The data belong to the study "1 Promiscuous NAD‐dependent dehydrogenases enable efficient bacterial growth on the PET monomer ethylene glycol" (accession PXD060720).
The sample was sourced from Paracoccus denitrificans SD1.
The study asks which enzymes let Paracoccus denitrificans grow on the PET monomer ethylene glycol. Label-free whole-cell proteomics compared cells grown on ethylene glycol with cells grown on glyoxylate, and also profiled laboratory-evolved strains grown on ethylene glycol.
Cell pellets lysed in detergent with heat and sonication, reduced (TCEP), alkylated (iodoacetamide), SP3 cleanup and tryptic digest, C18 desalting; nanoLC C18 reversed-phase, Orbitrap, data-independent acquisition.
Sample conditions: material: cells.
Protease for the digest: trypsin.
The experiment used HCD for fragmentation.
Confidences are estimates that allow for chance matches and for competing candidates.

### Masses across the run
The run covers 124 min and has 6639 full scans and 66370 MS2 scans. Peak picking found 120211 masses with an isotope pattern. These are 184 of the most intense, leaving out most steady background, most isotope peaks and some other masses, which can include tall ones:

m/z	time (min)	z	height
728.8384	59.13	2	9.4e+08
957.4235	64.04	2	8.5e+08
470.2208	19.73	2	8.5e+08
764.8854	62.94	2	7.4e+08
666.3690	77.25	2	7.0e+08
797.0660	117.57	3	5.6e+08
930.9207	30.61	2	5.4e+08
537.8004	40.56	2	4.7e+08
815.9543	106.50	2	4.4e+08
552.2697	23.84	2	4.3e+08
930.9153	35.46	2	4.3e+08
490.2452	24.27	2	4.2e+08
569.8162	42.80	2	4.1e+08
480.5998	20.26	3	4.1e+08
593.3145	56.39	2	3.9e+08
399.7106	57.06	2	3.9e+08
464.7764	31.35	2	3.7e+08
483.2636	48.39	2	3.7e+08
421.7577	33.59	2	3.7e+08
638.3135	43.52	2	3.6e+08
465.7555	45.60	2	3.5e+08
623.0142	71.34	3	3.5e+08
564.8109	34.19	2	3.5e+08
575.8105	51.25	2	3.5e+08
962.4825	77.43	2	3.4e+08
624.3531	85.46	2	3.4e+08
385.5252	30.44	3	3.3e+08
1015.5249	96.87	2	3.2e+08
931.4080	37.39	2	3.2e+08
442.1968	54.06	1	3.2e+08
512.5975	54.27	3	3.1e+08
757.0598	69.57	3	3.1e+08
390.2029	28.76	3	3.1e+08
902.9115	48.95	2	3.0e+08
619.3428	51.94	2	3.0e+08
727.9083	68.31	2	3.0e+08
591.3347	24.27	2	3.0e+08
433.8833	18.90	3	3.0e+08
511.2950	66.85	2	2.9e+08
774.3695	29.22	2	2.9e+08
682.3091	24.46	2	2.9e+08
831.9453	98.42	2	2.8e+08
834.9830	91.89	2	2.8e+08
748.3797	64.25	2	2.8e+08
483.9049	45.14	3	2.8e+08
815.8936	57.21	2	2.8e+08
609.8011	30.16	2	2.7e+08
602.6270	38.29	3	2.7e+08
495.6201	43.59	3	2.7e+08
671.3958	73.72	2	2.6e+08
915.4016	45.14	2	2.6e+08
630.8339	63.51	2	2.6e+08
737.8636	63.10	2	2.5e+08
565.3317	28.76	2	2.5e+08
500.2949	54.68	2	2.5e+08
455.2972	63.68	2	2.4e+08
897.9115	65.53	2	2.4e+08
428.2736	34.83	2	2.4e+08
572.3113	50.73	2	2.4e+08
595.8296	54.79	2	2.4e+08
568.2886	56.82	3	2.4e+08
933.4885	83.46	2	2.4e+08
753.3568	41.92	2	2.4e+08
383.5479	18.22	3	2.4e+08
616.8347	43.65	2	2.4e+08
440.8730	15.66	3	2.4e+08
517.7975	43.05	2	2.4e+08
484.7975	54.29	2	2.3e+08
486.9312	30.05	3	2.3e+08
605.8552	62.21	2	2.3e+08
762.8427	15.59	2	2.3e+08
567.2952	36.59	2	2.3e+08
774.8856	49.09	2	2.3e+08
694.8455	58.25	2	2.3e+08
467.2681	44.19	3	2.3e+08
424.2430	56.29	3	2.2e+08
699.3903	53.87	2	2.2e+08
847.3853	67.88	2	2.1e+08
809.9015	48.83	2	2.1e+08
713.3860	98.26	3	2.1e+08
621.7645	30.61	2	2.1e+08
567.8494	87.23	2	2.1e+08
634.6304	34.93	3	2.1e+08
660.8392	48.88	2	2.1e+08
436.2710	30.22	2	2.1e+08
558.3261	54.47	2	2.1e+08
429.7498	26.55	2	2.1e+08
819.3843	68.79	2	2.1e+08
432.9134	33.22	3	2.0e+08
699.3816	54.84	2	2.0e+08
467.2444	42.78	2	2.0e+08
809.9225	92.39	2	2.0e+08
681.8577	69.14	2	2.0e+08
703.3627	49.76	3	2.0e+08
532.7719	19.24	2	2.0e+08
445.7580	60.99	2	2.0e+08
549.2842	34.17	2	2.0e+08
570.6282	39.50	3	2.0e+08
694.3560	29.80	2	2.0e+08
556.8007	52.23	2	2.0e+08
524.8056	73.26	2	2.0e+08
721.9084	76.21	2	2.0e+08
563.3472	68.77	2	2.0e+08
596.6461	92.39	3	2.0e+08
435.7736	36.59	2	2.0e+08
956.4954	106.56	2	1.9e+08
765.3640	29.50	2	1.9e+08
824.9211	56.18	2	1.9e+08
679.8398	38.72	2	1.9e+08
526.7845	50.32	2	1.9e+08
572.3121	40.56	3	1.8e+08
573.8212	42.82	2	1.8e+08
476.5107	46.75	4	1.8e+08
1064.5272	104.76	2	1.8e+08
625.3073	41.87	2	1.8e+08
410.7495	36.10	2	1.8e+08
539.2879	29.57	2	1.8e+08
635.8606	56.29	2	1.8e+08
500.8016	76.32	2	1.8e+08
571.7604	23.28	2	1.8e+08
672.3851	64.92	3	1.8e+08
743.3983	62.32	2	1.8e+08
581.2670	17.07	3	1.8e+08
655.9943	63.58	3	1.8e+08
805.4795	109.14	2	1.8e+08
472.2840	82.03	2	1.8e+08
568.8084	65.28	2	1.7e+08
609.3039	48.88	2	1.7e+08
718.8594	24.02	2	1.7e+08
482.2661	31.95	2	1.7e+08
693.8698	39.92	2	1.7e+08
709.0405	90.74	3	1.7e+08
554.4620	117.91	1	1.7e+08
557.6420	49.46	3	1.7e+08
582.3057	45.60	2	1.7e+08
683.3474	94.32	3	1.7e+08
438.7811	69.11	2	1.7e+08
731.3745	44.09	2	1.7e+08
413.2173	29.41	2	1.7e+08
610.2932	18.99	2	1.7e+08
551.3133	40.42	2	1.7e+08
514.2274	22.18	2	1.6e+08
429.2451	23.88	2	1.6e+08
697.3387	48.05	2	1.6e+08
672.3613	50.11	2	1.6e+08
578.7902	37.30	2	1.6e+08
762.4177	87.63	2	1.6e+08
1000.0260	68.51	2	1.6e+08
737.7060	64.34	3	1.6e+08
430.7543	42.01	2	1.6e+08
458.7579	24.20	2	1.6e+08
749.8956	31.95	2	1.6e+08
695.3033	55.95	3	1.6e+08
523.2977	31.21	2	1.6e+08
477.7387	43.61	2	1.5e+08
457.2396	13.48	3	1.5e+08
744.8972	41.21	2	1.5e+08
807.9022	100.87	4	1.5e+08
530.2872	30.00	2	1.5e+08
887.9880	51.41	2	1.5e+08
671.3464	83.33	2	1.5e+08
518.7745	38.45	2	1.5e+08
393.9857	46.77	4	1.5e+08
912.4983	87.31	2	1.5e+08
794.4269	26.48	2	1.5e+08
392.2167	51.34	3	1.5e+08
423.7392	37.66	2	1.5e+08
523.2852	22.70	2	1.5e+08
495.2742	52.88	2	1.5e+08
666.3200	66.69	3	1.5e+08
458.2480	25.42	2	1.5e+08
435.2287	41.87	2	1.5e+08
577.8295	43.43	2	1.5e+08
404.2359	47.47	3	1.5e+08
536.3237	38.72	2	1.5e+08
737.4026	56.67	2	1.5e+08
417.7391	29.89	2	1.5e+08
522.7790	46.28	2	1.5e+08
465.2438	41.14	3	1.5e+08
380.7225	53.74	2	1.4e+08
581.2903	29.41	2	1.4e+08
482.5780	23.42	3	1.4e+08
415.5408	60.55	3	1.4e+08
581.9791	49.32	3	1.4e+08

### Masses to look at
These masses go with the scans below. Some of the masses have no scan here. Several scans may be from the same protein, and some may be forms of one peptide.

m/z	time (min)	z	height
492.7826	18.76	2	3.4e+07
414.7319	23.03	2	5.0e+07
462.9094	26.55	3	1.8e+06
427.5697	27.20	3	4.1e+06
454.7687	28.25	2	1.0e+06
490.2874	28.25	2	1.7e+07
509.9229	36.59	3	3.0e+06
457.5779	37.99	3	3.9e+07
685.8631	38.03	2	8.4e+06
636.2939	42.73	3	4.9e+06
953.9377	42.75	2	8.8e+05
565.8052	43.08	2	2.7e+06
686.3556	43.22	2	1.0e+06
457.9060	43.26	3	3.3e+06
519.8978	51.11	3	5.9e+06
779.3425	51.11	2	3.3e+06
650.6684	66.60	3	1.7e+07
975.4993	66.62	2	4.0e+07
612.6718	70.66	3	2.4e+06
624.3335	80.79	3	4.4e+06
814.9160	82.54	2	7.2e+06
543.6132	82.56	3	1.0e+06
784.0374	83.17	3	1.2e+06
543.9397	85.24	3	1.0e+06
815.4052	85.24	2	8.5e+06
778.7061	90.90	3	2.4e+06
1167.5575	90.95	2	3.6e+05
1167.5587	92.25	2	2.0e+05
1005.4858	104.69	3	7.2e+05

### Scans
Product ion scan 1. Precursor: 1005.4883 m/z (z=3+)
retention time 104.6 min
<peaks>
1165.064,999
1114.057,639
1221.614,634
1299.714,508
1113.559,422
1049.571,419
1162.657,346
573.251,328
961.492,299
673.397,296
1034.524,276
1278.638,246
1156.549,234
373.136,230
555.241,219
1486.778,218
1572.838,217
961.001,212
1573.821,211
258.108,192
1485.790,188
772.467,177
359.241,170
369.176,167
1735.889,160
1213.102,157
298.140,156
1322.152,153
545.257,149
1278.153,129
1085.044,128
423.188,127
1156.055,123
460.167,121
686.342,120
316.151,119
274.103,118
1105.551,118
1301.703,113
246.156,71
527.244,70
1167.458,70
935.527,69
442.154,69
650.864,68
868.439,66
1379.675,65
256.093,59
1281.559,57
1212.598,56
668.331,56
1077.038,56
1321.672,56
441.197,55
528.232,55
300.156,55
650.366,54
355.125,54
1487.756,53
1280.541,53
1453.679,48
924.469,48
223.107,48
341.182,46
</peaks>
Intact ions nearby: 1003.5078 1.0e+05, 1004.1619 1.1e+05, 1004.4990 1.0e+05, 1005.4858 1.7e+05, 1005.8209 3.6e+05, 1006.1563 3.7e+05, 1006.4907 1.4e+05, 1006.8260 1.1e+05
Candidate: GEADSLICGTFGQYSWHLNYVSQVLAR (confidence 90%)
Annotation: 246.16 y2 | 359.24 y3 | 673.40 y6 | 772.47 y7 | 935.53 y8 | 1049.57 y9 | 1162.66 y10 | 1299.71 y11 | 650.37 y11²⁺ | 1485.79 y12 | 1572.84 y13 | 1735.89 y14 | 868.44 y14²⁺ | 961.00 y16²⁺ | 1034.52 y17²⁺ | 1085.04 y18²⁺ | 1113.56 y19²⁺ | 1165.06 y20²⁺ | 1221.61 y21²⁺ | 1278.15 y22²⁺ | 1321.67 y23²⁺ | 258.11 b3 | 373.14 b4 | 460.17 b5 | 573.25 b6 | 686.34 b7 | 1156.06 y20-H2O²⁺ | 1156.55 y20-NH3²⁺ | 1212.60 y21-H2O²⁺ | 1213.10 y21-NH3²⁺ | 355.13 b4-H2O | 442.15 b5-H2O | 555.24 b6-H2O | 668.33 b7-H2O | 545.26 a6 | 256.09 internal ADS-H2O | 274.10 internal ADS | 298.14 internal DSL-H2O | 316.15 internal DSL | 650.86 y11²⁺ M+1 | 1114.06 y19²⁺ M+1

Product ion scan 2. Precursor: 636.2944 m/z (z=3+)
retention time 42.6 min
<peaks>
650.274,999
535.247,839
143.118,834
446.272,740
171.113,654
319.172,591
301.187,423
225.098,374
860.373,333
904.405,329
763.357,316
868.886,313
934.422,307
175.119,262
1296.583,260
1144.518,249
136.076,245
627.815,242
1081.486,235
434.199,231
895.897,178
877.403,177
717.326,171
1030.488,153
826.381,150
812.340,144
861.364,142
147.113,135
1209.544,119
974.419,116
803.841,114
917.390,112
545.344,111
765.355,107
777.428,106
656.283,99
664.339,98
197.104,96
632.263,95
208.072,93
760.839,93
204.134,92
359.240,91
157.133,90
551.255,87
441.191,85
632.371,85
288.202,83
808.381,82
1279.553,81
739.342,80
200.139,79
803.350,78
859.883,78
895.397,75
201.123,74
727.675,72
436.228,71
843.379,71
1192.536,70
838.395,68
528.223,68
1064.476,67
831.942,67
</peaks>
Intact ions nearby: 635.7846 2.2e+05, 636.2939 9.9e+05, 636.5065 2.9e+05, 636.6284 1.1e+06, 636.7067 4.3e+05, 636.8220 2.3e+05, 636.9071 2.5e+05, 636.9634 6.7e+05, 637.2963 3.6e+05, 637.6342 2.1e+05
Candidate: VALCSHSQFGNLDTDSGR (confidence 90%)
Annotation: 175.12 y1 | 319.17 y3 | 434.20 y4 | 535.25 y5 | 650.27 y6 | 763.36 y7 | 877.40 y8 | 934.42 y9 | 1081.49 y10 | 1209.54 y11 | 1296.58 y12 | 717.33 y13²⁺ | 760.84 y14²⁺ | 812.34 y15²⁺ | 868.89 y16²⁺ | 904.41 y17²⁺ | 171.11 b2 | 826.38 b8 | 1144.52 b11 | 632.26 y6-H2O | 860.37 y8-NH3 | 917.39 y9-NH3 | 1279.55 y12-NH3 | 859.88 y16-H2O²⁺ | 895.40 y17-H2O²⁺ | 895.90 y17-NH3²⁺ | 808.38 b8-H2O | 143.12 a2 | 197.10 internal SH-CO | 225.10 internal SH | 441.19 internal LCSH

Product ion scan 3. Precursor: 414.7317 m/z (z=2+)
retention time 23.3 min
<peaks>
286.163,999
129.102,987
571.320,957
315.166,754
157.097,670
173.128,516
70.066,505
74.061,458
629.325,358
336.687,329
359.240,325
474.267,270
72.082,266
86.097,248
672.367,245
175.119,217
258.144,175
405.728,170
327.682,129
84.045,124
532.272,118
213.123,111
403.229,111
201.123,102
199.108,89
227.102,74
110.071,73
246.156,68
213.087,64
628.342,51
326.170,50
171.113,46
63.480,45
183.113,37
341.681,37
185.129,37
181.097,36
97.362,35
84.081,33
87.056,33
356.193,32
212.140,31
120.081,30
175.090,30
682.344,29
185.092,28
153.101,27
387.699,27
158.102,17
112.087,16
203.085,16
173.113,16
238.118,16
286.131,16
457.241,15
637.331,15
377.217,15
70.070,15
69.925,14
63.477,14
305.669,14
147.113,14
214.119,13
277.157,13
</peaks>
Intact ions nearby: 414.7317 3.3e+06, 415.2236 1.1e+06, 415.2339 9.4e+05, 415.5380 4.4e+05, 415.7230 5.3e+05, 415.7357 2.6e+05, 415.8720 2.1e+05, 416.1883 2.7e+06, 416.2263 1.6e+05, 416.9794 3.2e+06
Candidate: GVTPDIAR (confidence 70%) or GVTPDLAR (confidence 30%)
Leucine and isoleucine cannot be told apart here.
Annotation, assuming the first: 175.12 y1 | 246.16 y2 | 359.24 y3 | 474.27 y4 | 571.32 y5 | 286.16 y5²⁺ | 672.37 y6 | 336.69 y6²⁺ | 157.10 b2 | 258.14 b3 | 457.24 y4-NH3 | 277.16 y5-H2O²⁺ | 327.68 y6-H2O²⁺ | 377.22 y7-H2O²⁺ | 129.10 a2 | 405.73 parent-H2O²⁺ | 171.11 internal TP-CO | 173.13 internal VT-CO | 181.10 internal TP-H2O | 183.11 internal VT-H2O | 185.09 internal PD-CO | 185.13 internal IA | 199.11 internal TP | 201.12 internal VT | 213.09 internal PD | 326.17 internal PDI | 70.07 P immonium | 72.08 V immonium | 74.06 T immonium | 86.10 L/I immonium | 112.09 R-NH3 immonium | 158.10 b2 M+1

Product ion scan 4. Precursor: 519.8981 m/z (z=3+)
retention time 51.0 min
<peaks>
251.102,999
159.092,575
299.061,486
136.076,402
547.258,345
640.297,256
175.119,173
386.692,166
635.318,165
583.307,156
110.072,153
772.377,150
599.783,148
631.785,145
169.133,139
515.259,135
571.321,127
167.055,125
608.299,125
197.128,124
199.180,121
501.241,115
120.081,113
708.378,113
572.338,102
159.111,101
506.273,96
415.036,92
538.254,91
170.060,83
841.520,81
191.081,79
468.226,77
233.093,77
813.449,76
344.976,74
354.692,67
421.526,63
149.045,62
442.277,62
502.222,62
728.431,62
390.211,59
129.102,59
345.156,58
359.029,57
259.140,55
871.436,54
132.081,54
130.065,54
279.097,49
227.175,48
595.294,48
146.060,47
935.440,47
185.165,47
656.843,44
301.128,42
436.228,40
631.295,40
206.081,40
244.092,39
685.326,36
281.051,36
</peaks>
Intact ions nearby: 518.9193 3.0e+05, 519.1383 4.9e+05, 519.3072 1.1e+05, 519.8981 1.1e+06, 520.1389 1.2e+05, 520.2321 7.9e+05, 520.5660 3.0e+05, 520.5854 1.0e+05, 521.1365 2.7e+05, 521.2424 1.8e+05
Candidate: DYWGTYHELM[Oxidation]AR (confidence 99%)
Annotation: 175.12 y1 | 506.27 y4 | 635.32 y5 | 772.38 y6 | 386.69 y6²⁺ | 935.44 y7 | 468.23 y7²⁺ | 547.26 y9²⁺ | 640.30 y10²⁺ | 279.10 b2 | 442.28 y4-CH4SO | 571.32 y5-CH4SO | 708.38 y6-CH4SO | 354.69 y6-CH4SO²⁺ | 871.44 y7-CH4SO | 515.26 y9-CH4SO²⁺ | 538.25 y9-H2O²⁺ | 608.30 y10-CH4SO²⁺ | 631.30 y10-H2O²⁺ | 631.79 y10-NH3²⁺ | 251.10 a2 | 301.13 internal YH | 345.16 internal WGT | 110.07 H immonium | 136.08 Y immonium | 159.09 W immonium

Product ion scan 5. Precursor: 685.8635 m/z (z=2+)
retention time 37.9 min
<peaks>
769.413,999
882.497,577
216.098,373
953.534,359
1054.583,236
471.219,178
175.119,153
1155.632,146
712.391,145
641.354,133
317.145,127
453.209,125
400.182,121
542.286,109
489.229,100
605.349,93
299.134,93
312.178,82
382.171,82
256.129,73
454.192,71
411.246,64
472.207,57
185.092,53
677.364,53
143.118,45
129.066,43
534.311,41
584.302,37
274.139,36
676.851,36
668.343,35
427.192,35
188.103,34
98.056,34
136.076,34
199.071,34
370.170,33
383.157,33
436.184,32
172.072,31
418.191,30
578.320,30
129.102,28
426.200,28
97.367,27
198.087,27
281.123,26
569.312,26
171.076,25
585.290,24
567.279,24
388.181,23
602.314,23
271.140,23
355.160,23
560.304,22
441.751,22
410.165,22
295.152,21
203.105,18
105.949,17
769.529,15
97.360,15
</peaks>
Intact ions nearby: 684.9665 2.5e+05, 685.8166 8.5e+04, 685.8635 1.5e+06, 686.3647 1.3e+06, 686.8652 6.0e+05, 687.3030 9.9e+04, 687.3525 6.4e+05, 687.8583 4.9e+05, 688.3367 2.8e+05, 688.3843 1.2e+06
Candidate: TNTTAIGAVMVHR (confidence 99%)
Annotation: 175.12 y1 | 312.18 y2 | 411.25 y3 | 542.29 y4 | 641.35 y5 | 712.39 y6 | 769.41 y7 | 882.50 y8 | 441.75 y8²⁺ | 953.53 y9 | 1054.58 y10 | 1155.63 y11 | 578.32 y11²⁺ | 216.10 b2 | 317.15 b3 | 418.19 b4 | 489.23 b5 | 602.31 b6 | 295.15 y2-NH3 | 569.31 y11-H2O²⁺ | 198.09 b2-H2O | 199.07 b2-NH3 | 299.13 b3-H2O | 400.18 b4-H2O | 471.22 b5-H2O | 472.21 b5-NH3 | 584.30 b6-H2O | 585.29 b6-NH3 | 188.10 a2 | 129.07 internal GA | 185.09 internal TT-H2O | 203.11 internal TT | 256.13 internal TTA-H2O | 274.14 internal TTA | 388.18 internal NTTA

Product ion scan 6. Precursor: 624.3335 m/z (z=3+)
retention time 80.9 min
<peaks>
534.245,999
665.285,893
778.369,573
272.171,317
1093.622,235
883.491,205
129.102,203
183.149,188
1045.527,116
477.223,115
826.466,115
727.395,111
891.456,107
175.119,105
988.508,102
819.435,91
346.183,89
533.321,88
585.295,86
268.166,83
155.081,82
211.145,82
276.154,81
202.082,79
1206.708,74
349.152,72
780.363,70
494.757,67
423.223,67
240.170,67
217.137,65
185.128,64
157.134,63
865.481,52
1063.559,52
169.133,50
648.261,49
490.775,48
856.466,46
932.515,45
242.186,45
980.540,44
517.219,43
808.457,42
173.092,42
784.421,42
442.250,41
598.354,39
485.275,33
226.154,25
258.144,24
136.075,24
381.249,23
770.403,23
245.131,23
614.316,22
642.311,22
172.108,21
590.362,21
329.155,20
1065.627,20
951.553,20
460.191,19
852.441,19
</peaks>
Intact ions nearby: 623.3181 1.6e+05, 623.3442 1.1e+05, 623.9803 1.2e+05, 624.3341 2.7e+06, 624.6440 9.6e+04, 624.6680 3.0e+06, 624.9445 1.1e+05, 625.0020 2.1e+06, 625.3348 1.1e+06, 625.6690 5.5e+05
Candidate: LKAN[Deamidated]GLEVGPILMGMGNR (confidence 95%)
Annotation: 175.12 y1 | 346.18 y3 | 477.22 y4 | 534.25 y5 | 665.29 y6 | 778.37 y7 | 891.46 y8 | 988.51 y9 | 494.76 y9²⁺ | 1045.53 y10 | 242.19 b2 | 485.28 b5 | 598.35 b6 | 727.40 b7 | 826.47 b8 | 883.49 b9 | 442.25 b9²⁺ | 980.54 b10 | 490.78 b10²⁺ | 1093.62 b11 | 1206.71 b12 | 329.16 y3-NH3 | 517.22 y5-NH3 | 648.26 y6-NH3 | 808.46 b8-H2O | 865.48 b9-H2O | 1065.63 a11 | 155.08 internal GP | 183.15 internal PI-CO | 211.15 internal PI | 217.14 internal LM-CO | 245.13 internal LM | 268.17 internal GPI | 381.25 internal GPIL

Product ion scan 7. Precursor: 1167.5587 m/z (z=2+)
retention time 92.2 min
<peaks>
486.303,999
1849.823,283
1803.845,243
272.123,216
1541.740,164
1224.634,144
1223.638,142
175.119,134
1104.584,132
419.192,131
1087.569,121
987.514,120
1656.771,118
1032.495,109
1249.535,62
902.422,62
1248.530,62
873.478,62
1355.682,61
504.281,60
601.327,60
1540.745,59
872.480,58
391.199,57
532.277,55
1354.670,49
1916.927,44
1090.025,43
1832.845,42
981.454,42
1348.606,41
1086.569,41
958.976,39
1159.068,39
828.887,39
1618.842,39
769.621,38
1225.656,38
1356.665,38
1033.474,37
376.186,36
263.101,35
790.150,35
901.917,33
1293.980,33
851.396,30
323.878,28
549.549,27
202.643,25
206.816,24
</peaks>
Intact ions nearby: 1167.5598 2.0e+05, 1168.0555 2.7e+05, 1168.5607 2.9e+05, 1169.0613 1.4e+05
Candidate: GVDFIFDGEMHVDSALDPTIR (confidence 99%)
Annotation: 175.12 y1 | 486.30 y4 | 601.33 y5 | 872.48 y8 | 987.51 y9 | 1086.57 y10 | 1223.64 y11 | 1354.67 y12 | 1540.75 y14 | 901.92 y16²⁺ | 272.12 b3 | 419.19 b4 | 532.28 b5 | 851.40 b8 | 1248.53 b11 | 391.20 a4 | 504.28 a5 | 263.10 internal DF | 376.19 internal DFI | 873.48 y8 M+1 | 902.42 y16²⁺ M+1 | 1224.63 y11 M+1 | 1249.54 b11 M+1 | 1355.68 y12 M+1

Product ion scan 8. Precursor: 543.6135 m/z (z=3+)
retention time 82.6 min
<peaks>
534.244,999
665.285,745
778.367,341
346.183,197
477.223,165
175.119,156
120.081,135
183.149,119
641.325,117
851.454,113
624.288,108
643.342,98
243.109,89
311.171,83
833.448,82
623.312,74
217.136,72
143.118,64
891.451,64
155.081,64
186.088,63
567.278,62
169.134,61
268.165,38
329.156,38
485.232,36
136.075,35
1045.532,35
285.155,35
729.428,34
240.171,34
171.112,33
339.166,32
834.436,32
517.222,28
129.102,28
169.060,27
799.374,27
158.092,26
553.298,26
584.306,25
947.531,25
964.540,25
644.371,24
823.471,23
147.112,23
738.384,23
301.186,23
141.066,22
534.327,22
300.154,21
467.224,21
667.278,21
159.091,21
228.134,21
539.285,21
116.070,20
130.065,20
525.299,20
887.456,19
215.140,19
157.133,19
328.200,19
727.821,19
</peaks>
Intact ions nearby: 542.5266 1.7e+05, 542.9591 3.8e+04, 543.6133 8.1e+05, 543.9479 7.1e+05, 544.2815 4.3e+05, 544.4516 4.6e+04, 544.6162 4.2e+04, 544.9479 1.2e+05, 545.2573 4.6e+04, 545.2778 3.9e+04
Against scan 6, this peptide measures about 242.16 Da lighter. Recurring here: scan 6's y1, y3, y4, y5, y6, y7, y8 and y10. Moved by the same mass: that scan's b5 to 243.11 (b3 here), b7 to 485.23 (b5 here), b8 to 584.31 (b6 here), b9 to 641.33 (b7 here), b10 to 738.38 (b8 here).
Candidate: ANGLEVGPILMGMGNR (confidence 99%)
Annotation: 175.12 y1 | 346.18 y3 | 477.22 y4 | 534.24 y5 | 665.29 y6 | 778.37 y7 | 891.45 y8 | 1045.53 y10 | 186.09 b2 | 243.11 b3 | 485.23 b5 | 584.31 b6 | 641.33 b7 | 738.38 b8 | 851.45 b9 | 964.54 b10 | 329.16 y3-NH3 | 517.22 y5-NH3 | 169.06 b2-NH3 | 339.17 b4-NH3 | 467.22 b5-H2O | 567.28 b6-NH3 | 623.31 b7-H2O | 833.45 b9-H2O | 834.44 b9-NH3 | 947.53 b10-NH3 | 158.09 a2 | 823.47 a9 | 143.12 internal GL-CO | 155.08 internal GP | 171.11 internal GL | 268.17 internal GPI | 285.16 internal NGL | 300.15 internal GLE

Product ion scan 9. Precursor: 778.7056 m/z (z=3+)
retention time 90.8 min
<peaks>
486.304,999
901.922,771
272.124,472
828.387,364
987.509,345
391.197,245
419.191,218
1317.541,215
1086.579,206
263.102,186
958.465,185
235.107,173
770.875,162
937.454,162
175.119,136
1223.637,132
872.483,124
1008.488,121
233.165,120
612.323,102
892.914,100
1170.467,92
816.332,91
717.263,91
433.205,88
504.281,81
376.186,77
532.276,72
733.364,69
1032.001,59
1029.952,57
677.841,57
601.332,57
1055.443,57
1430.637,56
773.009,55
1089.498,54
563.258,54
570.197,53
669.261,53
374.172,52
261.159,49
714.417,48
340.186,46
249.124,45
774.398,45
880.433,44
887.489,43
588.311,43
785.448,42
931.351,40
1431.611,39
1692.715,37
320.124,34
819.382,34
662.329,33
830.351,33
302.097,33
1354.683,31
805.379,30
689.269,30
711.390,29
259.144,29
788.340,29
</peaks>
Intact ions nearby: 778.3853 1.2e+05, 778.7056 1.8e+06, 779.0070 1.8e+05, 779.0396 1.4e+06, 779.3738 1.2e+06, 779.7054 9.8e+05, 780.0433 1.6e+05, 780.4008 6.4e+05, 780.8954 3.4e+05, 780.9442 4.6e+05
Same neutral mass as scan 7, at another charge. Shared peaks include that scan's y4, y5, y8, y9, y10, y11, y12 and y16²⁺.
Candidate: GVDFIFDGEMHVDSALDPTIR (confidence 99%)
Annotation: 175.12 y1 | 486.30 y4 | 601.33 y5 | 714.42 y6 | 785.45 y7 | 872.48 y8 | 987.51 y9 | 1086.58 y10 | 1223.64 y11 | 612.32 y11²⁺ | 1354.68 y12 | 677.84 y12²⁺ | 770.88 y14²⁺ | 828.39 y15²⁺ | 901.92 y16²⁺ | 958.47 y17²⁺ | 1032.00 y18²⁺ | 272.12 b3 | 419.19 b4 | 532.28 b5 | 733.36 y13-H2O²⁺ | 819.38 y15-H2O²⁺ | 892.91 y16-H2O²⁺ | 391.20 a4 | 504.28 a5 | 233.17 internal FI-CO | 235.11 internal DF-CO | 261.16 internal FI | 263.10 internal DF | 302.10 internal DGE | 320.12 internal FDG | 376.19 internal DFI | 433.21 internal IFDG

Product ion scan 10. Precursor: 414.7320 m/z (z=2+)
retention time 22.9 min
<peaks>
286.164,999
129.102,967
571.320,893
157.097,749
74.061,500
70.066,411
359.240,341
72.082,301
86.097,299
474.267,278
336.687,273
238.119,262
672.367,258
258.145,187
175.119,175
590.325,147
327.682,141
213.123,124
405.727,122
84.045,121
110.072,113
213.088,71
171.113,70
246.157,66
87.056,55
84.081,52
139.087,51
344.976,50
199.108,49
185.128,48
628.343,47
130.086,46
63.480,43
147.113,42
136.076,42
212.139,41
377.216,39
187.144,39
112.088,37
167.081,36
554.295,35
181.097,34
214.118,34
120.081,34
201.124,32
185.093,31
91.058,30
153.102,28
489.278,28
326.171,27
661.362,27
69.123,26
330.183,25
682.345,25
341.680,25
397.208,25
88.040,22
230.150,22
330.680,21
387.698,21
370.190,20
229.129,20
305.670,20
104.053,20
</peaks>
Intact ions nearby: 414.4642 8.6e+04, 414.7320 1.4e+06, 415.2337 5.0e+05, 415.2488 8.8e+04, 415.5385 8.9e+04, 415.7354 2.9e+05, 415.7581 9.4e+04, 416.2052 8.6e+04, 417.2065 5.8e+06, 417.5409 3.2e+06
Candidate: GVTPDIAR (confidence 70%) or GVTPDLAR (confidence 30%)
Leucine and isoleucine cannot be told apart here.
Annotation, assuming the first: 175.12 y1 | 246.16 y2 | 359.24 y3 | 474.27 y4 | 571.32 y5 | 286.16 y5²⁺ | 672.37 y6 | 336.69 y6²⁺ | 157.10 b2 | 258.15 b3 | 229.13 y2-NH3 | 554.30 y5-NH3 | 327.68 y6-H2O²⁺ | 377.22 y7-H2O²⁺ | 139.09 b2-H2O | 129.10 a2 | 230.15 a3 | 405.73 parent-H2O²⁺ | 171.11 internal TP-CO | 181.10 internal TP-H2O | 185.09 internal PD-CO | 185.13 internal IA | 199.11 internal TP | 201.12 internal VT | 213.09 internal PD | 326.17 internal PDI | 397.21 internal PDIA | 70.07 P immonium | 72.08 V immonium | 74.06 T immonium | 86.10 L/I immonium | 88.04 D immonium | 112.09 R-NH3 immonium

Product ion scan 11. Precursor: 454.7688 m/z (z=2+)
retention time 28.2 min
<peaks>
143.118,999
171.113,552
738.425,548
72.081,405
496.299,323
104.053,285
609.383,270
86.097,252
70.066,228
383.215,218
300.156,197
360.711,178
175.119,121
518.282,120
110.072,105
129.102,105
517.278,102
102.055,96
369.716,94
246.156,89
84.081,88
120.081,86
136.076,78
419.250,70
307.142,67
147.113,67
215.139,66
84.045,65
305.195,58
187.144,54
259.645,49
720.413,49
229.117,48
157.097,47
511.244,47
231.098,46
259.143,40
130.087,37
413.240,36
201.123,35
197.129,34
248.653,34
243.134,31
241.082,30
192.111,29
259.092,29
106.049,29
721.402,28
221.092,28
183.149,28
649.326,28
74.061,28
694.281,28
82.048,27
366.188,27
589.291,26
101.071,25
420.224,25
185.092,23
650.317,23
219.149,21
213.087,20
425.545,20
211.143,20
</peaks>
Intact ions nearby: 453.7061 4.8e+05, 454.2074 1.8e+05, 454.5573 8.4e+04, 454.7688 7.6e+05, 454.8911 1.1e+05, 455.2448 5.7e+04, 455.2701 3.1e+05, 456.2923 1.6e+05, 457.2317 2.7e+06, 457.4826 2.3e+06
Candidate: AVEILHAR (confidence 99%)
Annotation: 175.12 y1 | 246.16 y2 | 383.22 y3 | 496.30 y4 | 248.65 y4²⁺ | 609.38 y5 | 305.20 y5²⁺ | 738.43 y6 | 369.72 y6²⁺ | 419.25 y7²⁺ | 171.11 b2 | 300.16 b3 | 413.24 b4 | 366.19 y3-NH3 | 720.41 y6-H2O | 721.40 y6-NH3 | 360.71 y6-H2O²⁺ | 143.12 a2 | 201.12 internal VE-CO | 215.14 internal EI-CO | 229.12 internal VE | 243.13 internal EI | 72.08 V immonium | 84.05 E-H2O immonium | 86.10 L/I immonium | 102.06 E immonium | 110.07 H immonium

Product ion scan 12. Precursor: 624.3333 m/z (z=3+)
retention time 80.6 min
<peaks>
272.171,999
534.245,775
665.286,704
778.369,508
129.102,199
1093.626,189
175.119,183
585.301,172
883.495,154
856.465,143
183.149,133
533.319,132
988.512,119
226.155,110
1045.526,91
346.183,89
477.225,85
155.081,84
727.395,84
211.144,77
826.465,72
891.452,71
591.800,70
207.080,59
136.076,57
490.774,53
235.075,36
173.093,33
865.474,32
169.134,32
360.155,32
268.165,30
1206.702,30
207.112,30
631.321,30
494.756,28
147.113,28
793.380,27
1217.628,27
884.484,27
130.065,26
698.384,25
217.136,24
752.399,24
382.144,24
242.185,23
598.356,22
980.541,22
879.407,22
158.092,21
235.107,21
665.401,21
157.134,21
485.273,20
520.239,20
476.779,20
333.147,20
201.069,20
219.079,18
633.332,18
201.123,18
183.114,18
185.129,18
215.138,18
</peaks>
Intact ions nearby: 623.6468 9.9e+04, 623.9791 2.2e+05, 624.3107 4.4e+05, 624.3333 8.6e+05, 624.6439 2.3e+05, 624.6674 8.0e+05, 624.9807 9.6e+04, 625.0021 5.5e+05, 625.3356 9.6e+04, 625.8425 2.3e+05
Same precursor as scan 6 and at about the same time. The peaks in common include that scan's y4, y5, y6, y7, y8, y9, y9²⁺ and y10.
Candidate: LKAN[Deamidated]GLEVGPILMGMGNR (confidence 95%)
Annotation: 175.12 y1 | 346.18 y3 | 477.23 y4 | 534.25 y5 | 665.29 y6 | 333.15 y6²⁺ | 778.37 y7 | 891.45 y8 | 988.51 y9 | 494.76 y9²⁺ | 1045.53 y10 | 242.19 b2 | 485.27 b5 | 598.36 b6 | 727.40 b7 | 826.47 b8 | 883.50 b9 | 980.54 b10 | 490.77 b10²⁺ | 1093.63 b11 | 1206.70 b12 | 158.09 y1-NH3 | 865.47 b9-H2O | 155.08 internal GP | 183.15 internal PI-CO | 211.14 internal PI | 268.17 internal GPI

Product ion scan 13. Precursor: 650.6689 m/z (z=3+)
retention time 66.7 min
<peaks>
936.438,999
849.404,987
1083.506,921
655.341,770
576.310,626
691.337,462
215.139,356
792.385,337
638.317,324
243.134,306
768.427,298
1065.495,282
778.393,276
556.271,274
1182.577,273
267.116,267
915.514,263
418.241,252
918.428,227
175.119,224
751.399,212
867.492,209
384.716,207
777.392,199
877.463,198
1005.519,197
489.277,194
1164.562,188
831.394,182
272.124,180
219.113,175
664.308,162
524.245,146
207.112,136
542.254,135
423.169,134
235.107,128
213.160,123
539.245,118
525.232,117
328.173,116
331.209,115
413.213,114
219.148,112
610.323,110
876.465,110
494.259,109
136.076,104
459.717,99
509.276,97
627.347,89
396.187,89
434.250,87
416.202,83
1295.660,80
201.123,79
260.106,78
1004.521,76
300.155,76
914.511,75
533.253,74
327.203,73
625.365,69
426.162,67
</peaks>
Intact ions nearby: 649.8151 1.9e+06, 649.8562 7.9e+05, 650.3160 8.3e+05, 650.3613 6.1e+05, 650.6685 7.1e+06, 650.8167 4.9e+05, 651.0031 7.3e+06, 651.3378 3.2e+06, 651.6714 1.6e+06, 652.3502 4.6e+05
Candidate: IEGAANVLVFSGTDSASGVR (confidence 99%)
Annotation: 175.12 y1 | 331.21 y3 | 418.24 y4 | 489.28 y5 | 576.31 y6 | 691.34 y7 | 792.39 y8 | 849.40 y9 | 936.44 y10 | 1083.51 y11 | 542.25 y11²⁺ | 1182.58 y12 | 1295.66 y13 | 243.13 b2 | 300.16 b3 | 556.27 b6 | 655.34 b7 | 768.43 b8 | 867.49 b9 | 831.39 y9-H2O | 416.20 y9-H2O²⁺ | 918.43 y10-H2O | 459.72 y10-H2O²⁺ | 1065.50 y11-H2O | 533.25 y11-H2O²⁺ | 1164.56 y12-H2O | 539.25 b6-NH3 | 638.32 b7-NH3 | 751.40 b8-NH3 | 215.14 a2 | 627.35 a7 | 207.11 internal FS-CO | 213.16 internal VL | 235.11 internal FS | 327.20 internal NVL

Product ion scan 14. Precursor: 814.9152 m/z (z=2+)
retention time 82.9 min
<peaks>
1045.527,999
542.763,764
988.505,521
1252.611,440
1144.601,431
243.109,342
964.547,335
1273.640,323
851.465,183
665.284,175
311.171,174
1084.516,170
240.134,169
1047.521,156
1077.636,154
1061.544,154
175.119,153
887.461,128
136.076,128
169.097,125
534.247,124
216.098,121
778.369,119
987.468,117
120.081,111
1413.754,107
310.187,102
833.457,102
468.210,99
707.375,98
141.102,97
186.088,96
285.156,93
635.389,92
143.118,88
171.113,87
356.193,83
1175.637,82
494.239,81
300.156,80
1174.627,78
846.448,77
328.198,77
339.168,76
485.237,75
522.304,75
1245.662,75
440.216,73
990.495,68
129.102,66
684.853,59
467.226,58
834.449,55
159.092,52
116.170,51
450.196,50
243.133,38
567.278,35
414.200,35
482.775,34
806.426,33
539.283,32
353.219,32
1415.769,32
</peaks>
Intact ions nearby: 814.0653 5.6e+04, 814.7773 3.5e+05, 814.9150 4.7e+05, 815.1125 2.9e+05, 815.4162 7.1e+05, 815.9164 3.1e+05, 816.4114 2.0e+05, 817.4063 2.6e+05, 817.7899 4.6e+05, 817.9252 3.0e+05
The same neutral mass as scan 8, at another charge and at about the same time. Recurring here: that scan's b5, b9, b10, y1, y5, y6, y7 and y10.
Candidate: ANGLEVGPILMGMGNR (confidence 99%)
Annotation: 175.12 y1 | 534.25 y5 | 665.28 y6 | 778.37 y7 | 988.51 y9 | 1045.53 y10 | 1144.60 y11 | 1273.64 y12 | 186.09 b2 | 243.11 b3 | 356.19 b4 | 485.24 b5 | 851.47 b9 | 964.55 b10 | 684.85 y13-H2O²⁺ | 339.17 b4-NH3 | 467.23 b5-H2O | 468.21 b5-NH3 | 567.28 b6-NH3 | 833.46 b9-H2O | 328.20 a4 | 143.12 internal GL-CO | 171.11 internal GL | 243.13 internal LE | 285.16 internal NGL | 300.16 internal GLE | 414.20 internal NGLE
Likely interfering peptide: ITHVALSELIIPAPPGQEAQAMR, 3+, precursor 814.78. Ions: 522.30 b5 | 635.39 b6 | 987.47 y9 | 1077.64 b10 | 1084.52 y10 | 1252.61 y12

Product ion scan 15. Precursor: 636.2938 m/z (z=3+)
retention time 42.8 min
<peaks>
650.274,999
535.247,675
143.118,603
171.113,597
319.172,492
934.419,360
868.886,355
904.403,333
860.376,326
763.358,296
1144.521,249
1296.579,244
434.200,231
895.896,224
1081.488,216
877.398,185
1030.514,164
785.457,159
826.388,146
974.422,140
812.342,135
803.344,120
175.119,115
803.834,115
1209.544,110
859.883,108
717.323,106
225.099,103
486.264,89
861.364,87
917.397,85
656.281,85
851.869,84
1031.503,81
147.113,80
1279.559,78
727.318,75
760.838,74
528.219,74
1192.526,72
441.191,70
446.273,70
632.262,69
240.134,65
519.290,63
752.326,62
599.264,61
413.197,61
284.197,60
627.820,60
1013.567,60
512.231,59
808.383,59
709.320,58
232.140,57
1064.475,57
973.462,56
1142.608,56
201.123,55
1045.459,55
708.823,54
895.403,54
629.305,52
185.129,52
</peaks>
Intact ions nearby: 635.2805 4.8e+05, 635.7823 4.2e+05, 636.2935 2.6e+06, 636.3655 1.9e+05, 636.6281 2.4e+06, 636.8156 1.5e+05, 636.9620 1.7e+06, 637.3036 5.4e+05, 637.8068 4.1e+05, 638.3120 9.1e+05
Same precursor as scan 2 and at about the same time. The peaks in common include scan 2's y10, y11, y12, y13²⁺, y14²⁺, y15²⁺, y16²⁺ and y17²⁺.
Candidate: VALCSHSQFGNLDTDSGR (confidence 90%)
Annotation: 175.12 y1 | 232.14 y2 | 319.17 y3 | 434.20 y4 | 535.25 y5 | 650.27 y6 | 763.36 y7 | 877.40 y8 | 934.42 y9 | 1081.49 y10 | 1209.54 y11 | 1296.58 y12 | 717.32 y13²⁺ | 760.84 y14²⁺ | 812.34 y15²⁺ | 868.89 y16²⁺ | 904.40 y17²⁺ | 171.11 b2 | 284.20 b3 | 826.39 b8 | 973.46 b9 | 1144.52 b11 | 629.31 b12²⁺ | 632.26 y6-H2O | 860.38 y8-NH3 | 917.40 y9-NH3 | 1192.53 y11-NH3 | 1279.56 y12-NH3 | 752.33 y14-NH3²⁺ | 803.34 y15-H2O²⁺ | 803.83 y15-NH3²⁺ | 859.88 y16-H2O²⁺ | 895.40 y17-H2O²⁺ | 895.90 y17-NH3²⁺ | 808.38 b8-H2O | 143.12 a2 | 185.13 internal AL | 225.10 internal SH | 441.19 internal LCSH

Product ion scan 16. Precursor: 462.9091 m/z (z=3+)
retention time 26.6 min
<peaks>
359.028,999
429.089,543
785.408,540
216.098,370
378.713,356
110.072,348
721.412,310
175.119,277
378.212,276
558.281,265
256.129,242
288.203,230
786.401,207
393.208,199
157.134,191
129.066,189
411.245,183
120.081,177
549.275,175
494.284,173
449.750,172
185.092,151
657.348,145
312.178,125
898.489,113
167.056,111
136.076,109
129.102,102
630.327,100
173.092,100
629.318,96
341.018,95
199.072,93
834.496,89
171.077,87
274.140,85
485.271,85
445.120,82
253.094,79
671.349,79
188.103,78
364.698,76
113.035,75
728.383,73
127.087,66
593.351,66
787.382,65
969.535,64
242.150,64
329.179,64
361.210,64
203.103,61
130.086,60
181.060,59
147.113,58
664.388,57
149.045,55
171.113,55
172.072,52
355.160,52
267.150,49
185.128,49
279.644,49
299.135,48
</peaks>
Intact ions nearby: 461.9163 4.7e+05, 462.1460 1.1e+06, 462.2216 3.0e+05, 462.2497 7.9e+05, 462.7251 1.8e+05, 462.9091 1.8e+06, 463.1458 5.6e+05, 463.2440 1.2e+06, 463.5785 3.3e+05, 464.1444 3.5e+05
Relative to scan 5, the neutral mass is about 15.99 Da heavier. Recurring here: that scan's b2, y1, y2 and y3. Moved by the same mass: that scan's y4 to 558.28, y5 to 657.35, y6 to 728.38, y7 to 785.41, y8 to 898.49.
Candidate: TNTTAIGAVM[Oxidation]VHR (confidence 99%)
Annotation: 175.12 y1 | 312.18 y2 | 411.25 y3 | 558.28 y4 | 279.64 y4²⁺ | 657.35 y5 | 329.18 y5²⁺ | 728.38 y6 | 364.70 y6²⁺ | 785.41 y7 | 393.21 y7²⁺ | 898.49 y8 | 449.75 y8²⁺ | 969.54 y9 | 485.27 y9²⁺ | 216.10 b2 | 494.28 y4-CH4SO | 593.35 y5-CH4SO | 664.39 y6-CH4SO | 721.41 y7-CH4SO | 361.21 y7-CH4SO²⁺ | 834.50 y8-CH4SO | 199.07 b2-NH3 | 299.14 b3-H2O | 188.10 a2 | 242.15 internal AIG | 256.13 internal TTA-H2O | 274.14 internal TTA | 110.07 H immonium

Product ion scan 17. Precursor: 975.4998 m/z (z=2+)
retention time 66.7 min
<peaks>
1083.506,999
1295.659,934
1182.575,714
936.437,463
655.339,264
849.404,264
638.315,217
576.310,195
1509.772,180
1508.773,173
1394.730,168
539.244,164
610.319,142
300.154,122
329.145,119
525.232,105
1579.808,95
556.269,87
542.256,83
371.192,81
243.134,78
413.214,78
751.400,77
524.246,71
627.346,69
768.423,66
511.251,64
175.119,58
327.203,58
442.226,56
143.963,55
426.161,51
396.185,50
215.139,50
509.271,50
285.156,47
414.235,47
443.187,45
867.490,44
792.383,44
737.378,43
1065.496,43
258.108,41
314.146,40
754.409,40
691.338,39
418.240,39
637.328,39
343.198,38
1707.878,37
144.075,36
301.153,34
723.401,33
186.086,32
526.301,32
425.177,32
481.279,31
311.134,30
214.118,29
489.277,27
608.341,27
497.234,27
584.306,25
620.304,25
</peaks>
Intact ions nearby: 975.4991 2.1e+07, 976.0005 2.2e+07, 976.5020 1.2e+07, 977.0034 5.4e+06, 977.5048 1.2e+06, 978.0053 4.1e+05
The same neutral mass as scan 13, at another charge and at about the same time. Shared peaks include scan 13's y7, y8, y9, y10, y11, y11²⁺, y12 and y13.
Candidate: IEGAANVLVFSGTDSASGVR (confidence 99%)
Annotation: 175.12 y1 | 418.24 y4 | 489.28 y5 | 576.31 y6 | 691.34 y7 | 792.38 y8 | 849.40 y9 | 936.44 y10 | 1083.51 y11 | 542.26 y11²⁺ | 1182.58 y12 | 1295.66 y13 | 1394.73 y14 | 1508.77 y15 | 1579.81 y16 | 1707.88 y18 | 243.13 b2 | 300.15 b3 | 371.19 b4 | 442.23 b5 | 556.27 b6 | 655.34 b7 | 768.42 b8 | 867.49 b9 | 1065.50 y11-H2O | 539.24 b6-NH3 | 637.33 b7-H2O | 638.32 b7-NH3 | 751.40 b8-NH3 | 215.14 a2 | 343.20 a4 | 414.24 a5 | 627.35 a7 | 186.09 internal AN | 214.12 internal NV | 258.11 internal EGA | 285.16 internal ANV | 314.15 internal GAAN | 327.20 internal NVL | 329.15 internal EGAA | 1509.77 y15 M+1

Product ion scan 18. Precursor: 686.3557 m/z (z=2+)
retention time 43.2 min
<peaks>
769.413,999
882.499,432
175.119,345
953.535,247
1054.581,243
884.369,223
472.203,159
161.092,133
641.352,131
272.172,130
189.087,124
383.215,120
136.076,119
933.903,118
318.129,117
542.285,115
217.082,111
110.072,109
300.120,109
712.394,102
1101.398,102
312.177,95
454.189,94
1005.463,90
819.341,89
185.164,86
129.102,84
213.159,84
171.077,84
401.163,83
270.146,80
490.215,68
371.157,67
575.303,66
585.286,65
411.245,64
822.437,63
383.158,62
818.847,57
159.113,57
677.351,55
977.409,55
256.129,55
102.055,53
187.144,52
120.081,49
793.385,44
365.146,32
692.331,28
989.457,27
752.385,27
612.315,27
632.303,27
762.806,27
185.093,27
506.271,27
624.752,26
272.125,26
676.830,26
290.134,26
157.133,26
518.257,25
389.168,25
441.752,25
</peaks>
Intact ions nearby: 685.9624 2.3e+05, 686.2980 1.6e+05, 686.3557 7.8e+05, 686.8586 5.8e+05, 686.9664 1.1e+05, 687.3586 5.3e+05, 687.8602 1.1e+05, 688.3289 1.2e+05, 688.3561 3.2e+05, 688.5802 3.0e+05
Compared with scan 5, this peptide measures about 0.98 Da heavier. Shared peaks include scan 5's y4, y5, y6, y7, y8, y8²⁺, y9 and y10. Moved by the same mass: that scan's b2 to 217.08, b3 to 318.13, b5 to 490.22.
Candidate: TN[Deamidated]TTAIGAVMVHR (confidence 98%)
Annotation: 175.12 y1 | 312.18 y2 | 411.25 y3 | 542.29 y4 | 641.35 y5 | 712.39 y6 | 769.41 y7 | 882.50 y8 | 441.75 y8²⁺ | 953.54 y9 | 1054.58 y10 | 217.08 b2 | 318.13 b3 | 490.22 b5 | 752.39 y7-NH3 | 300.12 b3-H2O | 401.16 b4-H2O | 472.20 b5-H2O | 585.29 b6-H2O | 189.09 a2 | 290.13 a3 | 677.35 parent-H2O²⁺ | 389.17 internal N[Deamidated]TTA | 110.07 H immonium

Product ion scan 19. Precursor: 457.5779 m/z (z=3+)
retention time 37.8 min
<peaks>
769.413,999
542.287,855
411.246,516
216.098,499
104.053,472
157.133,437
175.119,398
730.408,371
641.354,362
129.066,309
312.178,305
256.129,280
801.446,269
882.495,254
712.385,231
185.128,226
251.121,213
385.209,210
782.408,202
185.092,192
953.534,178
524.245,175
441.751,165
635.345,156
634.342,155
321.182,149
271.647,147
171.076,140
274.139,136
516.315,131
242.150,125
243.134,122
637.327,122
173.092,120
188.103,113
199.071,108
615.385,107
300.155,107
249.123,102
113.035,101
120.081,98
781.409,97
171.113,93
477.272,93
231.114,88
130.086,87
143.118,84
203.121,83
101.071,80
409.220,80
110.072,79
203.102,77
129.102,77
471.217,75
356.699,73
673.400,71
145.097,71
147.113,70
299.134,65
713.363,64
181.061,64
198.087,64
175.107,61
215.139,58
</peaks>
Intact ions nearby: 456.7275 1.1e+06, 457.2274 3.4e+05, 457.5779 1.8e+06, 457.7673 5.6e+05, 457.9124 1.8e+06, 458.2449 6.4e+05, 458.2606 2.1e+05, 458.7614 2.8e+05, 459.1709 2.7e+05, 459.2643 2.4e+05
Same neutral mass as scan 5, in a different charge state and at about the same time. Shared peaks include that scan's y3, y4, y5, y6, y7, y8, y8²⁺ and y9.
Candidate: TNTTAIGAVMVHR (confidence 99%)
Annotation: 175.12 y1 | 312.18 y2 | 411.25 y3 | 542.29 y4 | 271.65 y4²⁺ | 641.35 y5 | 321.18 y5²⁺ | 712.39 y6 | 356.70 y6²⁺ | 769.41 y7 | 385.21 y7²⁺ | 882.50 y8 | 441.75 y8²⁺ | 953.53 y9 | 477.27 y9²⁺ | 635.35 y12²⁺ | 216.10 b2 | 198.09 b2-H2O | 199.07 b2-NH3 | 299.13 b3-H2O | 471.22 b5-H2O | 188.10 a2 | 101.07 internal GA-CO | 129.07 internal GA | 143.12 internal IG-CO | 145.10 internal TA-CO | 157.13 internal AI-CO | 171.11 internal IG | 173.09 internal TA | 175.11 internal TT-CO | 185.09 internal TT-H2O | 185.13 internal AI | 203.10 internal TT | 203.12 internal VM-CO | 231.11 internal VM | 242.15 internal AIG | 256.13 internal TTA-H2O | 274.14 internal TTA | 104.05 M immonium | 110.07 H immonium

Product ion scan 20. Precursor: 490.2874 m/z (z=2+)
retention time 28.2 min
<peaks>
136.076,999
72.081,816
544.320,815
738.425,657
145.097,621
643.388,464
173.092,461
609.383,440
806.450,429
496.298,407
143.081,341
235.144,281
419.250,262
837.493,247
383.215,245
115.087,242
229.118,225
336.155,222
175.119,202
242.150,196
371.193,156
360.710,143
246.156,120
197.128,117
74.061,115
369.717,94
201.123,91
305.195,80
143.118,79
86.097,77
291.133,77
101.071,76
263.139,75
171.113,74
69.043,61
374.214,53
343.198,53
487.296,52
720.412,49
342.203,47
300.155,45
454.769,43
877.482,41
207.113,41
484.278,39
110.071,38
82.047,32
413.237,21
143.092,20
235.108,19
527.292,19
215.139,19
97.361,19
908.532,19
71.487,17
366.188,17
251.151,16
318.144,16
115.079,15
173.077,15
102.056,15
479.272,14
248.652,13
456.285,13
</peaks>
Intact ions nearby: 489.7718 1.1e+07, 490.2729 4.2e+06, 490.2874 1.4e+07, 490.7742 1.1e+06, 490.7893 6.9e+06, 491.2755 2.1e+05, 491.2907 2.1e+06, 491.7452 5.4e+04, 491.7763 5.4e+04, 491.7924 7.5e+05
Against scan 11, this peptide measures about 71.04 Da heavier. The two peak together, so the shorter may have broken off the longer in the ion source. Recurring here: scan 11's y3, y4, y4²⁺, y5, y5²⁺, y6, y6²⁺ and y7²⁺. Shifted by that mass: that scan's b2 to 242.15 (b3 here), b3 to 371.19 (b4 here), b4 to 484.28 (b5 here).
Candidate: AAVEILHAR (confidence 99%)
Annotation: 175.12 y1 | 246.16 y2 | 383.22 y3 | 496.30 y4 | 248.65 y4²⁺ | 609.38 y5 | 305.20 y5²⁺ | 738.43 y6 | 369.72 y6²⁺ | 837.49 y7 | 419.25 y7²⁺ | 908.53 y8 | 454.77 y8²⁺ | 143.08 b2 | 242.15 b3 | 371.19 b4 | 484.28 b5 | 366.19 y3-NH3 | 479.27 y4-NH3 | 720.41 y6-H2O | 360.71 y6-H2O²⁺ | 115.09 a2 | 343.20 a4 | 456.29 a5 | 143.12 internal AV-CO | 171.11 internal AV | 201.12 internal VE-CO | 229.12 internal VE | 251.15 internal LH | 300.16 internal AVE | 342.20 internal VEI | 413.24 internal AVEI | 72.08 V immonium | 86.10 L/I immonium | 102.06 E immonium | 110.07 H immonium
Likely interfering peptide: TAYVGLQAR, 2+, precursor 489.77. Ions: 173.09 b2 | 336.16 b3 | 374.21 y3 | 487.30 y4 | 544.32 y5 | 643.39 y6 | 806.45 y7 | 877.48 y8

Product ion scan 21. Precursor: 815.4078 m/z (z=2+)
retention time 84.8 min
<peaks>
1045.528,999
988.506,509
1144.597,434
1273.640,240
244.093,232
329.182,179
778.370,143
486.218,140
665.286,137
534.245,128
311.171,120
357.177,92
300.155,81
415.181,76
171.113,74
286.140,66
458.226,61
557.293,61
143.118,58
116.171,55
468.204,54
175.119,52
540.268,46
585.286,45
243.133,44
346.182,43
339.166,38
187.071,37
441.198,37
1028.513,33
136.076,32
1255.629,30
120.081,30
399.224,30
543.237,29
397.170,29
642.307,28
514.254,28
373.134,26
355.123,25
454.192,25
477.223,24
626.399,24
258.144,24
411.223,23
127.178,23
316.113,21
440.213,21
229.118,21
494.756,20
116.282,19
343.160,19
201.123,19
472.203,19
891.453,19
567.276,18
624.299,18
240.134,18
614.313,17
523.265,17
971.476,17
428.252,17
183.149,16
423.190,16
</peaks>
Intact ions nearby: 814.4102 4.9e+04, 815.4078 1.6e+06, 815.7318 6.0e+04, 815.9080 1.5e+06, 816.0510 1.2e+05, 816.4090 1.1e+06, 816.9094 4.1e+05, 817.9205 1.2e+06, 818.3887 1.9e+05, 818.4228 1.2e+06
Compared with scan 8, this peptide measures about 0.98 Da heavier. The peaks in common include that scan's y1, y3, y4, y5, y6, y7, y8 and y10. Moved by the same mass: that scan's b2 to 187.07, b3 to 244.09, b5 to 486.22, b6 to 585.29, b7 to 642.31.
Candidate: AN[Deamidated]GLEVGPILMGMGNR (confidence 98%)
Annotation: 175.12 y1 | 346.18 y3 | 477.22 y4 | 534.25 y5 | 665.29 y6 | 778.37 y7 | 891.45 y8 | 988.51 y9 | 494.76 y9²⁺ | 1045.53 y10 | 523.27 y10²⁺ | 1144.60 y11 | 1273.64 y12 | 187.07 b2 | 244.09 b3 | 357.18 b4 | 486.22 b5 | 585.29 b6 | 642.31 b7 | 971.48 y9-NH3 | 1255.63 y12-H2O | 339.17 b4-H2O | 468.20 b5-H2O | 567.28 b6-H2O | 624.30 b7-H2O | 329.18 a4 | 458.23 a5 | 557.29 a6 | 614.31 a7 | 143.12 internal GL-CO | 171.11 internal GL | 201.12 internal EV-CO | 229.12 internal EV | 243.13 internal LE | 286.14 internal N[Deamidated]GL | 300.16 internal GLE | 399.22 internal GLEV | 415.18 internal N[Deamidated]GLE

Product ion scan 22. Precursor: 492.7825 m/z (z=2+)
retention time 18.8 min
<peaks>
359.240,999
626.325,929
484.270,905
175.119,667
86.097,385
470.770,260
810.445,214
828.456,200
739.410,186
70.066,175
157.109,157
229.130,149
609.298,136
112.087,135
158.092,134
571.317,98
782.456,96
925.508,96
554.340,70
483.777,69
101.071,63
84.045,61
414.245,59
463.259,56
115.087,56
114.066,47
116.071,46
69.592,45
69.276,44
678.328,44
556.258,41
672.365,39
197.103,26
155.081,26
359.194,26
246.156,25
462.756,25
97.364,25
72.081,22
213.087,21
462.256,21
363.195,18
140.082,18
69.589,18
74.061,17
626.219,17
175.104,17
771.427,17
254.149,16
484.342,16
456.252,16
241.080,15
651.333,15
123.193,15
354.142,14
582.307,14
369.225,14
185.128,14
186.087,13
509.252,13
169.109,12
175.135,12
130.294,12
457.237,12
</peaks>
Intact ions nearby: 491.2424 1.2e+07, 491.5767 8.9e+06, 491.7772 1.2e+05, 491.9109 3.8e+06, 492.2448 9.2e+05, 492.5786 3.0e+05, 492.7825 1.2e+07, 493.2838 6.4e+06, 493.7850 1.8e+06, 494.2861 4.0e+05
Candidate: RGVTPDIAR (confidence 70%) or RGVTPDLAR (confidence 30%)
Leucine and isoleucine cannot be told apart here.
Annotation, assuming the first: 175.12 y1 | 246.16 y2 | 359.24 y3 | 571.32 y5 | 672.37 y6 | 828.46 y8 | 414.25 b4 | 626.33 b6 | 739.41 b7 | 810.45 b8 | 157.11 y1-H2O | 158.09 y1-NH3 | 229.13 y2-NH3 | 456.25 y4-H2O | 457.24 y4-NH3 | 197.10 b2-NH3 | 609.30 b6-NH3 | 782.46 a8 | 483.78 parent-H2O²⁺ | 484.27 parent-NH3²⁺ | 185.13 internal IA | 213.09 internal PD | 70.07 P immonium | 72.08 V immonium | 74.06 T immonium | 86.10 L/I immonium | 112.09 R-NH3 immonium

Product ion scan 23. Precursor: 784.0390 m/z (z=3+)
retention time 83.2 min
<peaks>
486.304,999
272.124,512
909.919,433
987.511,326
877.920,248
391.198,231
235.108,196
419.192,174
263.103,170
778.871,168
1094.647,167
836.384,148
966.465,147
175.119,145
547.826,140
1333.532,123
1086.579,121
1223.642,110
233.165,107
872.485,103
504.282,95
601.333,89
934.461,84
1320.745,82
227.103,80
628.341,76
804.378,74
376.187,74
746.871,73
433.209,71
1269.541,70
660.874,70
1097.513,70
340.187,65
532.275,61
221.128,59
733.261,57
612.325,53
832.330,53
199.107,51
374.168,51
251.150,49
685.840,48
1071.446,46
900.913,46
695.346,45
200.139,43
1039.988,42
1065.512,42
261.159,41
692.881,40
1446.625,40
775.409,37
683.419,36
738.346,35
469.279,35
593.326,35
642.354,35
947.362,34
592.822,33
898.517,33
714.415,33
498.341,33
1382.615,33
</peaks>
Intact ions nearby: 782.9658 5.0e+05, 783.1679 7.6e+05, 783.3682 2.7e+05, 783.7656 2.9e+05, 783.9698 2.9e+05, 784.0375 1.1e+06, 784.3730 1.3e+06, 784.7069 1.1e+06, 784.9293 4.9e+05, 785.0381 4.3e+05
Against scan 7, the neutral mass is about 15.99 Da heavier. Shared peaks include scan 7's b5, y1, y4, y5, y8, y9, y10 and y11. Moved by the same mass, divided by the ion's charge: that scan's y16²⁺ to 909.92.
Candidate: GVDFIFDGEM[Oxidation]HVDSALDPTIR (confidence 99%)
Annotation: 175.12 y1 | 486.30 y4 | 601.33 y5 | 714.42 y6 | 872.49 y8 | 987.51 y9 | 1086.58 y10 | 1223.64 y11 | 612.33 y11²⁺ | 685.84 y12²⁺ | 778.87 y14²⁺ | 836.38 y15²⁺ | 909.92 y16²⁺ | 966.47 y17²⁺ | 1039.99 y18²⁺ | 1097.51 y19²⁺ | 272.12 b3 | 419.19 b4 | 532.28 b5 | 469.28 y4-NH3 | 746.87 y14-CH4SO²⁺ | 877.92 y16-CH4SO²⁺ | 900.91 y16-H2O²⁺ | 934.46 y17-CH4SO²⁺ | 1065.51 y19-CH4SO²⁺ | 391.20 a4 | 504.28 a5 | 199.11 internal PT | 233.17 internal FI-CO | 235.11 internal DF-CO | 261.16 internal FI | 263.10 internal DF | 376.19 internal DFI | 433.21 internal IFDG

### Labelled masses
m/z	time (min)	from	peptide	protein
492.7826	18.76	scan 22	RGVTPDIAR (I or L uncertain)	Malate dehydrogenase (Oxaloacetate-decarboxylating) (NADP(+))., Phosphate acetyltransferase (A1B472)
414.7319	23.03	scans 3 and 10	GVTPDIAR (I or L uncertain)	Malate dehydrogenase (Oxaloacetate-decarboxylating) (NADP(+))., Phosphate acetyltransferase (A1B472)
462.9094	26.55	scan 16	TNTTAIGAVM[Oxidation]VHR	Malate dehydrogenase (Oxaloacetate-decarboxylating) (NADP(+))., Phosphate acetyltransferase (A1B472)
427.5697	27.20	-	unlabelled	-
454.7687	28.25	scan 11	AVEILHAR	Malate dehydrogenase (Oxaloacetate-decarboxylating) (NADP(+))., Phosphate acetyltransferase (A1B472)
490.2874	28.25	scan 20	AAVEILHAR	Malate dehydrogenase (Oxaloacetate-decarboxylating) (NADP(+))., Phosphate acetyltransferase (A1B472)
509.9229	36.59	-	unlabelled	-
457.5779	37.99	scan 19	TNTTAIGAVMVHR	Malate dehydrogenase (Oxaloacetate-decarboxylating) (NADP(+))., Phosphate acetyltransferase (A1B472)
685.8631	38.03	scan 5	TNTTAIGAVMVHR	Malate dehydrogenase (Oxaloacetate-decarboxylating) (NADP(+))., Phosphate acetyltransferase (A1B472)
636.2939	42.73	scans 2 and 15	VALCSHSQFGNLDTDSGR	Malate dehydrogenase (Oxaloacetate-decarboxylating) (NADP(+))., Phosphate acetyltransferase (A1B472)
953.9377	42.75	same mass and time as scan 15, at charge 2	VALCSHSQFGNLDTDSGR	Malate dehydrogenase (Oxaloacetate-decarboxylating) (NADP(+))., Phosphate acetyltransferase (A1B472)
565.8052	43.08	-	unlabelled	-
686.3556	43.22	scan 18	TN[Deamidated]TTAIGAVMVHR	Malate dehydrogenase (Oxaloacetate-decarboxylating) (NADP(+))., Phosphate acetyltransferase (A1B472)
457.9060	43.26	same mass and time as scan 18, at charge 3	TN[Deamidated]TTAIGAVMVHR	Malate dehydrogenase (Oxaloacetate-decarboxylating) (NADP(+))., Phosphate acetyltransferase (A1B472)
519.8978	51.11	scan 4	DYWGTYHELM[Oxidation]AR	Malate dehydrogenase (Oxaloacetate-decarboxylating) (NADP(+))., Phosphate acetyltransferase (A1B472)
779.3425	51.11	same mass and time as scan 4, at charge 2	DYWGTYHELM[Oxidation]AR	Malate dehydrogenase (Oxaloacetate-decarboxylating) (NADP(+))., Phosphate acetyltransferase (A1B472)
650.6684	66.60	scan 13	IEGAANVLVFSGTDSASGVR	Malate dehydrogenase (Oxaloacetate-decarboxylating) (NADP(+))., Phosphate acetyltransferase (A1B472)
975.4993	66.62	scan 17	IEGAANVLVFSGTDSASGVR	Malate dehydrogenase (Oxaloacetate-decarboxylating) (NADP(+))., Phosphate acetyltransferase (A1B472)
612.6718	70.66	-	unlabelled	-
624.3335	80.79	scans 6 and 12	LKAN[Deamidated]GLEVGPILMGMGNR	Malate dehydrogenase (Oxaloacetate-decarboxylating) (NADP(+))., Phosphate acetyltransferase (A1B472)
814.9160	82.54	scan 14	ANGLEVGPILMGMGNR	Malate dehydrogenase (Oxaloacetate-decarboxylating) (NADP(+))., Phosphate acetyltransferase (A1B472)
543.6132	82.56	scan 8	ANGLEVGPILMGMGNR	Malate dehydrogenase (Oxaloacetate-decarboxylating) (NADP(+))., Phosphate acetyltransferase (A1B472)
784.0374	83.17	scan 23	GVDFIFDGEM[Oxidation]HVDSALDPTIR	Malate dehydrogenase (Oxaloacetate-decarboxylating) (NADP(+))., Phosphate acetyltransferase (A1B472)
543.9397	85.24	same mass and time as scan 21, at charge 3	AN[Deamidated]GLEVGPILMGMGNR	Malate dehydrogenase (Oxaloacetate-decarboxylating) (NADP(+))., Phosphate acetyltransferase (A1B472)
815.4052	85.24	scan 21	AN[Deamidated]GLEVGPILMGMGNR	Malate dehydrogenase (Oxaloacetate-decarboxylating) (NADP(+))., Phosphate acetyltransferase (A1B472)
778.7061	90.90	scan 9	GVDFIFDGEMHVDSALDPTIR	Malate dehydrogenase (Oxaloacetate-decarboxylating) (NADP(+))., Phosphate acetyltransferase (A1B472)
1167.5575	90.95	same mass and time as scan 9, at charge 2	GVDFIFDGEMHVDSALDPTIR	Malate dehydrogenase (Oxaloacetate-decarboxylating) (NADP(+))., Phosphate acetyltransferase (A1B472)
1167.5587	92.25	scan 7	GVDFIFDGEMHVDSALDPTIR	Malate dehydrogenase (Oxaloacetate-decarboxylating) (NADP(+))., Phosphate acetyltransferase (A1B472)
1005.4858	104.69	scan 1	GEADSLICGTFGQYSWHLNYVSQVLAR	Malate dehydrogenase (Oxaloacetate-decarboxylating) (NADP(+))., Phosphate acetyltransferase (A1B472)

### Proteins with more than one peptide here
- Scans 1, 2, 3, 4, 5, 6, 7, 8, 9, 10, 11, 12, 13, 14, 15, 16, 17, 18, 19, 20, 21, 22 and 23: 12 peptides of Malate dehydrogenase (Oxaloacetate-decarboxylating) (NADP(+))., Phosphate acetyltransferase (Pden_2224, A1B472). These scans cover residues 512-532, 537-576, 631-648, 652-681, 690-709 and 714-731 of its 759 residues.